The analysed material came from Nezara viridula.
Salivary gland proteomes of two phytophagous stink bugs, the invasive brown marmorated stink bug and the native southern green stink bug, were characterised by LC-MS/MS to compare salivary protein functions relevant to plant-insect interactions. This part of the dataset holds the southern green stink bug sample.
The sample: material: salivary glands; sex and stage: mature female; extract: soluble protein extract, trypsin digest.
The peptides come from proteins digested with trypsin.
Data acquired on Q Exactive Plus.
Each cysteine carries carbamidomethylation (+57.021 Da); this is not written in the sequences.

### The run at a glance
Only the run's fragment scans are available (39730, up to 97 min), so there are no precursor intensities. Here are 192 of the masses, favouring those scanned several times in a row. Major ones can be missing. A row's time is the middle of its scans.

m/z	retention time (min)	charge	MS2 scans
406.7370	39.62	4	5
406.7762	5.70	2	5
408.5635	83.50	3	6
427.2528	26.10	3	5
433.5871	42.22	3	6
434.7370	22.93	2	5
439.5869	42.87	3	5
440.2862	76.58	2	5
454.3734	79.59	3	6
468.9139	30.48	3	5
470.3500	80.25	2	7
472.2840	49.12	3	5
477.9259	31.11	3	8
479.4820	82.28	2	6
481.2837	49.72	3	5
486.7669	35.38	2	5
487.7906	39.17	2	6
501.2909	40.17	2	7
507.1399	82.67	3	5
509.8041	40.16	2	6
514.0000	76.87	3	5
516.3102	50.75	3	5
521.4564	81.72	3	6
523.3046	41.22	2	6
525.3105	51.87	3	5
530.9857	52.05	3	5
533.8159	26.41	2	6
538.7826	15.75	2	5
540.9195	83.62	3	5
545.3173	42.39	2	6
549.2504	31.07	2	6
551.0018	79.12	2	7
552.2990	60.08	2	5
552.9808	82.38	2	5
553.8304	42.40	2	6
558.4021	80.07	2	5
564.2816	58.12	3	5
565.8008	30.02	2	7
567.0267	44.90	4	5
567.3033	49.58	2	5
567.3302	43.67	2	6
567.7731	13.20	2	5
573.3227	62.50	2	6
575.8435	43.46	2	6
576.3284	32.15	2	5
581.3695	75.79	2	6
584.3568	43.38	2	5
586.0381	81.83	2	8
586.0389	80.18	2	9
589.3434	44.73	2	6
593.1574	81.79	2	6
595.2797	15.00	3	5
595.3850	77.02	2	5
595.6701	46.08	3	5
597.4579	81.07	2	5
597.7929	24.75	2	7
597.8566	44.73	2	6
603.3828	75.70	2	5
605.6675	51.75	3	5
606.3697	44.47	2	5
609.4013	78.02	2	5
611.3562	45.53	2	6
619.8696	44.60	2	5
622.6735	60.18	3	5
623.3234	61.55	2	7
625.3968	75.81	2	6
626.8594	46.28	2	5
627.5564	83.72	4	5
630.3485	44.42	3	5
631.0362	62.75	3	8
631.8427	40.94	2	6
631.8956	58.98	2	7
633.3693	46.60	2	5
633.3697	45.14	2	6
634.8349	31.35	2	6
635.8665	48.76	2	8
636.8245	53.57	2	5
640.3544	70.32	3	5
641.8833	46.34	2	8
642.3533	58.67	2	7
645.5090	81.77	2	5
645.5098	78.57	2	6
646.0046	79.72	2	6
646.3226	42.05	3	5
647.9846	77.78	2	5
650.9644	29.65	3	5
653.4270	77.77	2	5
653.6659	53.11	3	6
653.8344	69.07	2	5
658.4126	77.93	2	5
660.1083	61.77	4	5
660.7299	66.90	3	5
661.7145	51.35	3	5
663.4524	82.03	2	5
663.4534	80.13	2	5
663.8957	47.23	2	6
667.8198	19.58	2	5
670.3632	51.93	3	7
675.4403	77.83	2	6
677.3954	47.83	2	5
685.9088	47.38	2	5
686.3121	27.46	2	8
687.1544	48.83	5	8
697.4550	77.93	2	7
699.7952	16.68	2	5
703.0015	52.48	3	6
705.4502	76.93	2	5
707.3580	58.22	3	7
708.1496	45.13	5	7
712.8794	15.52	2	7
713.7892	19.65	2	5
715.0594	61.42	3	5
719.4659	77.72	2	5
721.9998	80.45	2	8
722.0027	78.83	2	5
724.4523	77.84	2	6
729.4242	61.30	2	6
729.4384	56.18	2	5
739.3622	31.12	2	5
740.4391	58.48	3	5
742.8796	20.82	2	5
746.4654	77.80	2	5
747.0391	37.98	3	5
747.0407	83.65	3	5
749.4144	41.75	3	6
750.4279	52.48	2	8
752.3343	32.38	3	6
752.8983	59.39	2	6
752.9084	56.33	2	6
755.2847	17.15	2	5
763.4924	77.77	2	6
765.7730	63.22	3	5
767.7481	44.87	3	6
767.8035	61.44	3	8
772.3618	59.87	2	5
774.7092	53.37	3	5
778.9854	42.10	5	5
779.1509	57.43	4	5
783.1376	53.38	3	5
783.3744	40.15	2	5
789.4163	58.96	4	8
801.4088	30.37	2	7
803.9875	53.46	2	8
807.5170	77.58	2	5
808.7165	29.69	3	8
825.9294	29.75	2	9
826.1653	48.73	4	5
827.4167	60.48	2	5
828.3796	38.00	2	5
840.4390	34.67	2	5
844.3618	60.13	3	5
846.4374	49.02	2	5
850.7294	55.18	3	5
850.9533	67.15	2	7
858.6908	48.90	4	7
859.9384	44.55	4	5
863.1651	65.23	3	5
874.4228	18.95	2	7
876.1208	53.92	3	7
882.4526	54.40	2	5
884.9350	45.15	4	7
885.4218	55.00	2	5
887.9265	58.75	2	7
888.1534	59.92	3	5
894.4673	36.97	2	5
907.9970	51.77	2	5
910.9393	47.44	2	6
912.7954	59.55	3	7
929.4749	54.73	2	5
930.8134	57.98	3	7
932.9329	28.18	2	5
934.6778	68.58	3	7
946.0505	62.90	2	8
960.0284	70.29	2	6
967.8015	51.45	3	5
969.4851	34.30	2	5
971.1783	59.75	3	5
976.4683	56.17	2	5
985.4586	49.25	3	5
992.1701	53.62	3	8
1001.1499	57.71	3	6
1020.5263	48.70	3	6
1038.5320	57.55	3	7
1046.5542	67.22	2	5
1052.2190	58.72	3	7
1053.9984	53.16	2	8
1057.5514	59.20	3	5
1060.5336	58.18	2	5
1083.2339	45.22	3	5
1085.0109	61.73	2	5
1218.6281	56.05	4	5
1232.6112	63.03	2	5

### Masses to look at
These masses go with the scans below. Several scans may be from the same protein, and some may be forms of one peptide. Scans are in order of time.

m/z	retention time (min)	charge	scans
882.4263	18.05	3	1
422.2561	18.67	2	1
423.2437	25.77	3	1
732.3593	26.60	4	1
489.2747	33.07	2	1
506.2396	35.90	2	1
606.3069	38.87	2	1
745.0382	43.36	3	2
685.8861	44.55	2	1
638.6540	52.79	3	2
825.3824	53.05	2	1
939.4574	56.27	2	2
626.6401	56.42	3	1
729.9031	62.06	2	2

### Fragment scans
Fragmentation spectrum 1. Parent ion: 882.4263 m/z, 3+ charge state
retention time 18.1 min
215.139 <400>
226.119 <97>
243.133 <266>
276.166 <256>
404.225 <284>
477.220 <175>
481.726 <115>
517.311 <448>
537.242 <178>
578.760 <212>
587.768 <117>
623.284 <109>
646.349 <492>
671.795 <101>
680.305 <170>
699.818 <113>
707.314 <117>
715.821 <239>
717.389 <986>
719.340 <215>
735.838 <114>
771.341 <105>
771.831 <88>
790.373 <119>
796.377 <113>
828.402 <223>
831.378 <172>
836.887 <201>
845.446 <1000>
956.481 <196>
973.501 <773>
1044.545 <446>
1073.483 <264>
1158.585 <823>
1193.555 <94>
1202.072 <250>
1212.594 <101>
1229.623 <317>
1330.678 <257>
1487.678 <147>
Interpretation: LEPQNHPAADNQTANAQQAELQTR
Confidence: high, 99%
Protein: RRM domain-containing protein (NEZAVI_LOCUS7775, A0A9P0MPF1)
Matched peaks:
  215.14 a2
  226.12 internal-PQ
  243.13 b2
  276.17 y2
  404.23 y3
  477.22 internal-PQNH
  517.31 y4
  646.35 y5
  699.82 b13-H2O(2+)
  717.39 y6
  719.34 b6
  735.84 b14-NH3(2+)
  836.89 b16(2+)
  845.45 y7
  956.48 y8-NH3
  973.50 y8
  1044.55 y9
  1158.59 y10
  1193.56 y22-NH3(2+)
  1202.07 y22(2+)
  1212.59 y11-NH3
  1229.62 y11
  1330.68 y12
  1487.68 b14

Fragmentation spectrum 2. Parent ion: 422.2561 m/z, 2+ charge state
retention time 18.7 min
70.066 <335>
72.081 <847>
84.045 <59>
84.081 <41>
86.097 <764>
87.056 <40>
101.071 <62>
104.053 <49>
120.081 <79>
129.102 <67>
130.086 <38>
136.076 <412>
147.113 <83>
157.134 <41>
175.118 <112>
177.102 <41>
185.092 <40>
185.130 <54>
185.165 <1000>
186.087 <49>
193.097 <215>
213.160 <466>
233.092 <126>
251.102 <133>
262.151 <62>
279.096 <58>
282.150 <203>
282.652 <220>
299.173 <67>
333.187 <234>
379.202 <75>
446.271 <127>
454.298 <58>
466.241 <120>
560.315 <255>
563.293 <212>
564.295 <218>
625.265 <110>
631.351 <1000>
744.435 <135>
Interpretation: VLANIASR
Confidence: high, 99%
Protein: RRM domain-containing protein (NEZAVI_LOCUS7775, A0A9P0MPF1)
Matched peaks:
  72.08 V immonium
  86.10 L/I immonium
  87.06 N immonium
  157.13 internal-LA-CO
  175.12 y1
  185.13 internal-LA
  185.17 a2
  186.09 internal-AN
  213.16 b2
  262.15 y2
  299.17 internal-LAN
  333.19 y3
  446.27 y4
  560.32 y5
  631.35 y6
  744.44 y7

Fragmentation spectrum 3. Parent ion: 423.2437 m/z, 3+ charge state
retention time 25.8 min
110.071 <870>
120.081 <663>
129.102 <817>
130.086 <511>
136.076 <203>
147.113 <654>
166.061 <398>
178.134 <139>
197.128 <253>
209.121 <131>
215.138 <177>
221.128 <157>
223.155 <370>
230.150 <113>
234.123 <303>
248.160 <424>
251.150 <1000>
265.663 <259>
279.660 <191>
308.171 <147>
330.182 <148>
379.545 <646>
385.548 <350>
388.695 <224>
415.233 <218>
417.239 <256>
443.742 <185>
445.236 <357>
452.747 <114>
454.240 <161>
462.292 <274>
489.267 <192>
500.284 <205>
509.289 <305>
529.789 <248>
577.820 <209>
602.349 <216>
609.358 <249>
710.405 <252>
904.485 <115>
Interpretation: LHLGHTFTLTK
Confidence: high, 99%
Protein: leucine--tRNA ligase (NEZAVI_LOCUS14433, A0A9P0HPD2)
Matched peaks:
  110.07 H immonium
  120.08 F immonium
  129.10 y1-H2O
  130.09 y1-NH3
  147.11 y1
  197.13 internal-TL-H2O
  215.14 internal-TL
  223.16 a2
  230.15 y2-H2O
  248.16 y2
  251.15 b2
  279.66 b5(2+)
  308.17 internal-HLG
  330.18 b6(2+)
  385.55 y10(3+)
  415.23 y7-H2O(2+)
  417.24 parent-H2O(3+)
  443.74 y8-H2O(2+)
  445.24 b8-H2O(2+)
  452.75 y8(2+)
  454.24 b8(2+)
  462.29 y4
  500.28 y9-H2O(2+)
  509.29 y9(2+)
  577.82 y10(2+)
  609.36 y5
  710.41 y6
  904.49 y8

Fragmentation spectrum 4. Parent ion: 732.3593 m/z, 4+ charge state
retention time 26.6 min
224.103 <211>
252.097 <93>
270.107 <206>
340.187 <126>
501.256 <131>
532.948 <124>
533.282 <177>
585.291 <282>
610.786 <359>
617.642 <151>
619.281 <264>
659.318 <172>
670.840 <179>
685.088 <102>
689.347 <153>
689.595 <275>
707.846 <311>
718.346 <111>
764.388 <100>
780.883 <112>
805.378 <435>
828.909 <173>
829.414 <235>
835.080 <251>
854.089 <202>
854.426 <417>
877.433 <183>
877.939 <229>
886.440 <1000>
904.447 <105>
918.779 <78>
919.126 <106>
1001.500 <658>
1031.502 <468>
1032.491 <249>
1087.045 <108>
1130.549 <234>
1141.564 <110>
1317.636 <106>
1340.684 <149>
Interpretation: DGPPGPYANERPPTHPIEPVSVSNNER
Confidence: fairly high, 90%
Protein: RRM domain-containing protein (NEZAVI_LOCUS7775, A0A9P0MPF1)
Matched peaks:
  252.10 b3-H2O
  270.11 b3
  340.19 internal-PIE
  501.26 y9(2+)
  619.28 y5
  670.84 y12(2+)
  689.35 y25(4+)
  689.60 y25(4+) isotope
  718.35 y6
  780.88 y14-H2O(2+)
  805.38 y7
  829.41 y15-H2O(2+)
  835.08 y22(3+)
  854.09 y23(3+)
  854.43 y23(3+) isotope
  877.94 y16-H2O(2+)
  886.44 y24(3+)
  904.45 y8
  918.78 y25(3+)
  1001.50 y9
  1130.55 y10
  1340.68 y12

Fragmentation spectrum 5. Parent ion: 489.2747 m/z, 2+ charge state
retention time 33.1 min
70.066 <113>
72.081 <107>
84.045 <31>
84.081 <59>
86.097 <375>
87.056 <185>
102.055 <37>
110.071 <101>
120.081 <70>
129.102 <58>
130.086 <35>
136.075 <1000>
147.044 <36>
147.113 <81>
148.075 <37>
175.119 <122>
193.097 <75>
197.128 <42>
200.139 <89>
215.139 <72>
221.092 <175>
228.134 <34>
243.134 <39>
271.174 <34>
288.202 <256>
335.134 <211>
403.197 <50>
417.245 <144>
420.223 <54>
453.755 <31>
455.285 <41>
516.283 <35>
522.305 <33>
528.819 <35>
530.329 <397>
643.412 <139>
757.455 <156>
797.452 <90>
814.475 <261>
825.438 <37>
Interpretation: YGNILEIR
Confidence: high, 99%
Protein: RRM domain-containing protein (NEZAVI_LOCUS7775, A0A9P0MPF1)
Matched peaks:
  84.05 E-H2O immonium
  86.10 L/I immonium
  87.06 N immonium
  102.06 E immonium
  136.08 Y immonium
  175.12 y1
  193.10 a2
  200.14 internal-NI-CO
  215.14 internal-LE-CO
  221.09 b2
  228.13 internal-NI
  243.13 internal-LE
  271.17 y2-NH3
  288.20 y2
  335.13 b3
  417.25 y3
  530.33 y4
  643.41 y5
  757.46 y6
  797.45 y7-NH3
  814.48 y7

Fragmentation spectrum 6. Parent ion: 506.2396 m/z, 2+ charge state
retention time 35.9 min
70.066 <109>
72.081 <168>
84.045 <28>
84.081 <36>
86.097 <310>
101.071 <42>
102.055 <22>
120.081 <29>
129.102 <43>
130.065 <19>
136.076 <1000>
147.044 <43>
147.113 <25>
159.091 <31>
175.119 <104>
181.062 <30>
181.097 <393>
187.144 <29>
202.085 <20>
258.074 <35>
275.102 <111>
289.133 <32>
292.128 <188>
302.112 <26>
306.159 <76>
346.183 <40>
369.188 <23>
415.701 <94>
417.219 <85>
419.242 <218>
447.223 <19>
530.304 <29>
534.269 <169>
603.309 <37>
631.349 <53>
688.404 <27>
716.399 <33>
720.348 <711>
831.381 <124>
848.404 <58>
Interpretation: YQWDIMR
Confidence: high, 99%
Protein: leucine--tRNA ligase (NEZAVI_LOCUS14433, A0A9P0HPD2)
Matched peaks:
  84.05 Q-NH3 immonium
  86.10 L/I immonium
  101.07 Q immonium
  136.08 Y immonium
  159.09 W immonium
  175.12 y1
  275.10 b2-NH3
  289.13 y2-NH3
  292.13 b2
  302.11 internal-WD
  306.16 y2
  415.70 y6-H2O(2+)
  419.24 y3
  534.27 y4
  720.35 y5
  831.38 y6-NH3
  848.40 y6
Looks chimeric with: QDILTSAGVTLAGNR (3+), giving y3 346.18, y4 417.22, y5 530.30, y6 631.35

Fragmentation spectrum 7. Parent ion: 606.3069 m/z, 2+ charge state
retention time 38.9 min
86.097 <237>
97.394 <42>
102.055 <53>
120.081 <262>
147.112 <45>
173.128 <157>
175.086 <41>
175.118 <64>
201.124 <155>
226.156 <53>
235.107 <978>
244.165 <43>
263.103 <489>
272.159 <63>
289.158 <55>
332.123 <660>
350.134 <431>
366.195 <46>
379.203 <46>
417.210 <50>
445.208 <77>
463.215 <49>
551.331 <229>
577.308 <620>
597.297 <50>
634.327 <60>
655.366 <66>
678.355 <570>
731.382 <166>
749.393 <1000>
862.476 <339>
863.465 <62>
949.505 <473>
Interpretation: DFSLATPTGFR
Confidence: high, 99%
Protein: RRM domain-containing protein (NEZAVI_LOCUS7775, A0A9P0MPF1)
Matched peaks:
  86.10 L/I immonium
  120.08 F immonium
  173.13 internal-SL-CO
  175.12 y1
  201.12 internal-SL
  235.11 a2
  263.10 b2
  272.16 internal-SLA
  289.16 y5(2+)
  332.12 b3-H2O
  350.13 b3
  366.20 y7-H2O(2+)
  445.21 b4-H2O
  463.22 b4
  577.31 y5
  597.30 parent-H2O(2+)
  678.36 y6
  731.38 y7-H2O
  749.39 y7
  862.48 y8
  949.51 y9

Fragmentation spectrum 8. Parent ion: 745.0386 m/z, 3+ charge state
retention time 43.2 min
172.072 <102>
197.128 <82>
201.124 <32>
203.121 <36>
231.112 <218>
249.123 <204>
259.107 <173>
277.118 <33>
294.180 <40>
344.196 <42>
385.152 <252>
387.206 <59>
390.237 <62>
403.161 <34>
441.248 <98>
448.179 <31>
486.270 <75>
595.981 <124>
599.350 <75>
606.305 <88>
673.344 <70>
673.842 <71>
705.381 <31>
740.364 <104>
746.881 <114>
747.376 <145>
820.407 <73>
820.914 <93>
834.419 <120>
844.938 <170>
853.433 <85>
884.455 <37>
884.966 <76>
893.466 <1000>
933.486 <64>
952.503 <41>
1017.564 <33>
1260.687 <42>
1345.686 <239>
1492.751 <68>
Interpretation: EFGNPPVFPSDIVEVTDKDK
Confidence: high, 99%
Protein: leucine--tRNA ligase (NEZAVI_LOCUS14433, A0A9P0HPD2)
Matched peaks:
  172.07 internal-GN
  197.13 internal-PV
  201.12 internal-VT
  249.12 a2
  259.11 b2-H2O
  277.12 b2
  294.18 internal-PPV
  344.20 internal-PVF
  390.24 y3
  441.25 internal-PPVF
  448.18 b4
  606.31 y5
  673.34 y12(2+)
  673.84 y12(2+) isotope
  705.38 y6
  746.88 y13(2+)
  747.38 y13(2+) isotope
  834.42 y7
  844.94 y15(2+)
  884.46 y16-H2O(2+)
  893.47 y16(2+)
  933.49 y8
  1345.69 y12
  1492.75 y13

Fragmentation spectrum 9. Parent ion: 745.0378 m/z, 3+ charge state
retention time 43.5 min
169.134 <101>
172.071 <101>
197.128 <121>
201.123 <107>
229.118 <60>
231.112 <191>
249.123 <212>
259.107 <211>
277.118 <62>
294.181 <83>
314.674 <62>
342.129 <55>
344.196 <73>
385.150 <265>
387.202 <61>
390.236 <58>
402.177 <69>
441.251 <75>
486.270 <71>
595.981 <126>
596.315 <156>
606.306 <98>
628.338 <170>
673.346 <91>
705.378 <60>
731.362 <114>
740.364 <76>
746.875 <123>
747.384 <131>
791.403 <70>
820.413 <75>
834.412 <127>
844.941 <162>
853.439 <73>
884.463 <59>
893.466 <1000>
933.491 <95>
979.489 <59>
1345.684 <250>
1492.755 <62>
The same precursor as scan 8 and at about the same time. Shared peaks include that scan's y6, y8, y12, y12(2+), y13, y13(2+), y15(2+) and y16(2+).
Interpretation: EFGNPPVFPSDIVEVTDKDK
Confidence: high, 99%
Protein: leucine--tRNA ligase (NEZAVI_LOCUS14433, A0A9P0HPD2)
Matched peaks:
  169.13 internal-PV-CO
  172.07 internal-GN
  197.13 internal-PV
  201.12 internal-VT
  229.12 internal-DI
  249.12 a2
  259.11 b2-H2O
  277.12 b2
  294.18 internal-PPV
  344.20 internal-PVF
  390.24 y3
  441.25 internal-PPVF
  606.31 y5
  673.35 y12(2+)
  705.38 y6
  746.88 y13(2+)
  844.94 y15(2+)
  884.46 y16-H2O(2+)
  893.47 y16(2+)
  933.49 y8
  1345.68 y12
  1492.76 y13

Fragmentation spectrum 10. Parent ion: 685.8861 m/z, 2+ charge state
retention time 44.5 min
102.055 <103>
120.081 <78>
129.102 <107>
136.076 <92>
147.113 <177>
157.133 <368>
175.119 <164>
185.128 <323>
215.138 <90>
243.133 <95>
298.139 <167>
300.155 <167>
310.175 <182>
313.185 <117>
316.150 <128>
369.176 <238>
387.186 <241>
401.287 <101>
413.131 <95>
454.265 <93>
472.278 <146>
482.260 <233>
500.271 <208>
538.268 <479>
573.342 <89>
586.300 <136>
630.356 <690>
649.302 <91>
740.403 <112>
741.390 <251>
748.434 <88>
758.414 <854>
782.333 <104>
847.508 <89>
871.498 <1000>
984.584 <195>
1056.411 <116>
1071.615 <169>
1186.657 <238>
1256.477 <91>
Interpretation: ALDSLIQGGDLLR
Confidence: high, 99%
Protein: RRM domain-containing protein (NEZAVI_LOCUS7775, A0A9P0MPF1)
Matched peaks:
  157.13 a2
  175.12 y1
  185.13 b2
  298.14 internal-LDS-H2O
  300.16 b3
  316.15 internal-LDS
  369.18 b4-H2O
  387.19 b4
  401.29 y3
  472.28 a5
  482.26 b5-H2O
  500.27 b5
  630.36 y6
  740.40 y7-H2O
  741.39 y7-NH3
  758.41 y7
  871.50 y8
  984.58 y9
  1071.62 y10
Looks chimeric with: QALLCVLAENCDEPMYK (3+), giving y1 147.11, y2 310.18, b3 313.19, y4 538.27, b5 586.30, y6 782.33, y8 1056.41

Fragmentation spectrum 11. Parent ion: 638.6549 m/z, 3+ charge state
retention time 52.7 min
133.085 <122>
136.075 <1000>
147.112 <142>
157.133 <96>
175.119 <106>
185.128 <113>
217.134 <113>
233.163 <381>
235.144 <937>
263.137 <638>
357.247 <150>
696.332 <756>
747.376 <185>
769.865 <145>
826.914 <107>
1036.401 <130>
Interpretation: YVLFPFGFHCTGMPIK
Confidence: fairly high, 90%
Protein: leucine--tRNA ligase (NEZAVI_LOCUS14433, A0A9P0HPD2)
Matched peaks:
  136.08 Y immonium
  147.11 y1
  235.14 a2
  263.14 b2
  357.25 y3
  696.33 y12(2+)
  769.87 y13(2+)

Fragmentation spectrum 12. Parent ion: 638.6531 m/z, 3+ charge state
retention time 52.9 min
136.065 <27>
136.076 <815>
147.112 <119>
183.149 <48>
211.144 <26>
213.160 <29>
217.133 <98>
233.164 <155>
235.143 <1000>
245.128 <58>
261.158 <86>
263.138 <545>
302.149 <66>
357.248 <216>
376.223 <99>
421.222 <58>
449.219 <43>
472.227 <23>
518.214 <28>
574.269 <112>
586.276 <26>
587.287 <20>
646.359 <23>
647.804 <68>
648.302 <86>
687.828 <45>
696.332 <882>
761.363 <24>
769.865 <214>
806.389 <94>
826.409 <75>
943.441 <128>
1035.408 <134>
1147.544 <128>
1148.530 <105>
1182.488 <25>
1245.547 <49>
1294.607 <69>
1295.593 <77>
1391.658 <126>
The same precursor as scan 11 and at about the same time. Shared peaks include scan 11's b2, y1, y3, y12(2+) and y13(2+).
Interpretation: YVLFPFGFHCTGMPIK
Confidence: high, 99%
Protein: leucine--tRNA ligase (NEZAVI_LOCUS14433, A0A9P0HPD2)
Matched peaks:
  136.08 Y immonium
  147.11 y1
  183.15 internal-PI-CO
  211.14 internal-PI
  213.16 internal-VL
  233.16 internal-LF-CO
  235.14 a2
  245.13 b2-H2O
  261.16 internal-LF
  263.14 b2
  302.15 internal-PFG
  357.25 y3
  376.22 b3
  449.22 internal-FPFG
  472.23 y8(2+)
  574.27 y10(2+)
  586.28 internal-PFGFH
  646.36 y6
  647.80 y11(2+)
  648.30 y11(2+) isotope
  696.33 y12(2+)
  769.87 y13(2+)
  806.39 y7
  826.41 y14(2+)
  943.44 y8
  1147.54 y10
  1294.61 y11
  1391.66 y12

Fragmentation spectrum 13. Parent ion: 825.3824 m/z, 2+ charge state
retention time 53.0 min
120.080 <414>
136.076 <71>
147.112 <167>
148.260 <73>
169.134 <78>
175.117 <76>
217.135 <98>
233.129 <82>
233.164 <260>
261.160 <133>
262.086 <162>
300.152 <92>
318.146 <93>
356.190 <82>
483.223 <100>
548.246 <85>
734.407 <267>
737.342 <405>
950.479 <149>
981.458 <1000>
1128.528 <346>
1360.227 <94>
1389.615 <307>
Interpretation: FITCFPFPYMNGR
Confidence: fairly high, 90%
Protein: leucine--tRNA ligase (NEZAVI_LOCUS14433, A0A9P0HPD2)
Matched peaks:
  120.08 F immonium
  136.08 Y immonium
  175.12 y1
  233.16 a2
  261.16 b2
  262.09 internal-TC
  737.34 y6
  981.46 y8
  1128.53 y9
  1389.62 y11

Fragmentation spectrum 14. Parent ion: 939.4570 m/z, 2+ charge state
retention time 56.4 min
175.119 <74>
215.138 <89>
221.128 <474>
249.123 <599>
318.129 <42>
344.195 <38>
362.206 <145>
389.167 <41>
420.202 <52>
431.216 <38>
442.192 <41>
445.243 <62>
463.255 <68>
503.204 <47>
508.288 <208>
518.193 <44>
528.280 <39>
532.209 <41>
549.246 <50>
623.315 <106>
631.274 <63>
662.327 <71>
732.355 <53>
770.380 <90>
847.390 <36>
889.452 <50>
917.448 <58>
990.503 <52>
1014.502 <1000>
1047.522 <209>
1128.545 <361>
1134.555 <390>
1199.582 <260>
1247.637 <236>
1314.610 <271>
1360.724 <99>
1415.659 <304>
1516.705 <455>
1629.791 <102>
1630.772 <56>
Interpretation: TFITTDANPFFDSFVR
Confidence: high, 99%
Protein: leucine--tRNA ligase (NEZAVI_LOCUS14433, A0A9P0HPD2)
Matched peaks:
  175.12 y1
  215.14 internal-IT
  221.13 a2
  249.12 b2
  318.13 internal-TTD
  344.20 b3-H2O
  362.21 b3
  389.17 internal-TTDA
  431.22 internal-ITTD
  445.24 b4-H2O
  463.26 b4
  508.29 y4
  623.32 y5
  732.36 b7-H2O
  770.38 y6
  847.39 b8-NH3
  917.45 y7
  1014.50 y8
  1128.55 y9
  1199.58 y10
  1314.61 y11
  1415.66 y12
  1516.71 y13
  1629.79 y14
Looks chimeric with: GVDDMLLSGTNILENMR (2+), giving y3 420.20, b5 518.19, y4 549.25, b6 631.27, y5 662.33, y7 889.45, y8 990.50, y9 1047.52, y10 1134.56, y11 1247.64, y12 1360.72

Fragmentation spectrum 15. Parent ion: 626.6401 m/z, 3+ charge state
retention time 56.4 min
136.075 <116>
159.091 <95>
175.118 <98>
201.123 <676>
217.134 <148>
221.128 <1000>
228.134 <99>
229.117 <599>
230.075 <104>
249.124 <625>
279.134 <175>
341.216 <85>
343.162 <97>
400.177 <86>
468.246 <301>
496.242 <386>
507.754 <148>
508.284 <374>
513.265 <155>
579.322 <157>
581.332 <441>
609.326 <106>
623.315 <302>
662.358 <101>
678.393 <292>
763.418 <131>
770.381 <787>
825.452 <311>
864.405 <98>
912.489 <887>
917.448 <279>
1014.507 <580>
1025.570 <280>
The same neutral mass as scan 14, in a different charge state and at about the same time. Recurring here: that scan's b2, y1, y4, y5, y6, y7 and y8.
Interpretation: TFITTDANPFFDSFVR
Confidence: fairly high, 90%
Protein: leucine--tRNA ligase (NEZAVI_LOCUS14433, A0A9P0HPD2)
Matched peaks:
  175.12 y1
  221.13 a2
  249.12 b2
  507.75 y8(2+)
  508.28 y4
  623.32 y5
  770.38 y6
  864.41 b8
  917.45 y7
  1014.51 y8

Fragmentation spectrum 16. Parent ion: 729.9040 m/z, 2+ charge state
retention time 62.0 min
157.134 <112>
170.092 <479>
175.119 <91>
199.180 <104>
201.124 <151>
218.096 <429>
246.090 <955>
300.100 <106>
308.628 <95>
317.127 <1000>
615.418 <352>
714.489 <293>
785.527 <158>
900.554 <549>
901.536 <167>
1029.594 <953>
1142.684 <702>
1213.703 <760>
Interpretation: NMALEDAVTLLLR
Confidence: high, 99%
Protein: RRM domain-containing protein (NEZAVI_LOCUS7775, A0A9P0MPF1)
Matched peaks:
  175.12 y1
  201.12 internal-VT
  218.10 a2
  246.09 b2
  300.10 b3-NH3
  317.13 b3
  615.42 y5
  714.49 y6
  785.53 y7
  900.55 y8
  1029.59 y9
  1142.68 y10
  1213.70 y11

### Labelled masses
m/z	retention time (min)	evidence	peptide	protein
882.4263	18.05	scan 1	LEPQNHPAADNQTANAQQAELQTR	RRM domain-containing protein (A0A9P0MPF1)
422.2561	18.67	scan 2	VLANIASR	RRM domain-containing protein (A0A9P0MPF1)
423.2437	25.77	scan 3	LHLGHTFTLTK	leucine--tRNA ligase (A0A9P0HPD2)
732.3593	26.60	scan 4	DGPPGPYANERPPTHPIEPVSVSNNER	RRM domain-containing protein (A0A9P0MPF1)
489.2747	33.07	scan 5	YGNILEIR	RRM domain-containing protein (A0A9P0MPF1)
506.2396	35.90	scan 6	YQWDIMR	leucine--tRNA ligase (A0A9P0HPD2)
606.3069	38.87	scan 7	DFSLATPTGFR	RRM domain-containing protein (A0A9P0MPF1)
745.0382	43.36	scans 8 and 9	EFGNPPVFPSDIVEVTDKDK	leucine--tRNA ligase (A0A9P0HPD2)
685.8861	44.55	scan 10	ALDSLIQGGDLLR	RRM domain-containing protein (A0A9P0MPF1)
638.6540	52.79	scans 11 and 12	YVLFPFGFHCTGMPIK	leucine--tRNA ligase (A0A9P0HPD2)
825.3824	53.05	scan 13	FITCFPFPYMNGR	leucine--tRNA ligase (A0A9P0HPD2)
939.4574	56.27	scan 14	TFITTDANPFFDSFVR	leucine--tRNA ligase (A0A9P0HPD2)
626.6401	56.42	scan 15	TFITTDANPFFDSFVR	leucine--tRNA ligase (A0A9P0HPD2)
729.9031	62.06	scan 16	NMALEDAVTLLLR	RRM domain-containing protein (A0A9P0MPF1)

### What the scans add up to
- Scans 1, 2, 4, 5, 7, 10 and 16: 7 peptides of RRM domain-containing protein (NEZAVI_LOCUS7775, A0A9P0MPF1). These scans cover residues 32-39, 206-216, 255-281, 326-333, 365-377, 431-454 and 496-508 of its 521 residues.
- Scans 3, 6, 8, 9, 11, 12, 13, 14 and 15: 6 peptides of leucine--tRNA ligase (NEZAVI_LOCUS14433, A0A9P0HPD2). These scans cover residues 44-67, 81-96, 108-127, 152-158 and 200-215 of its 1168 residues.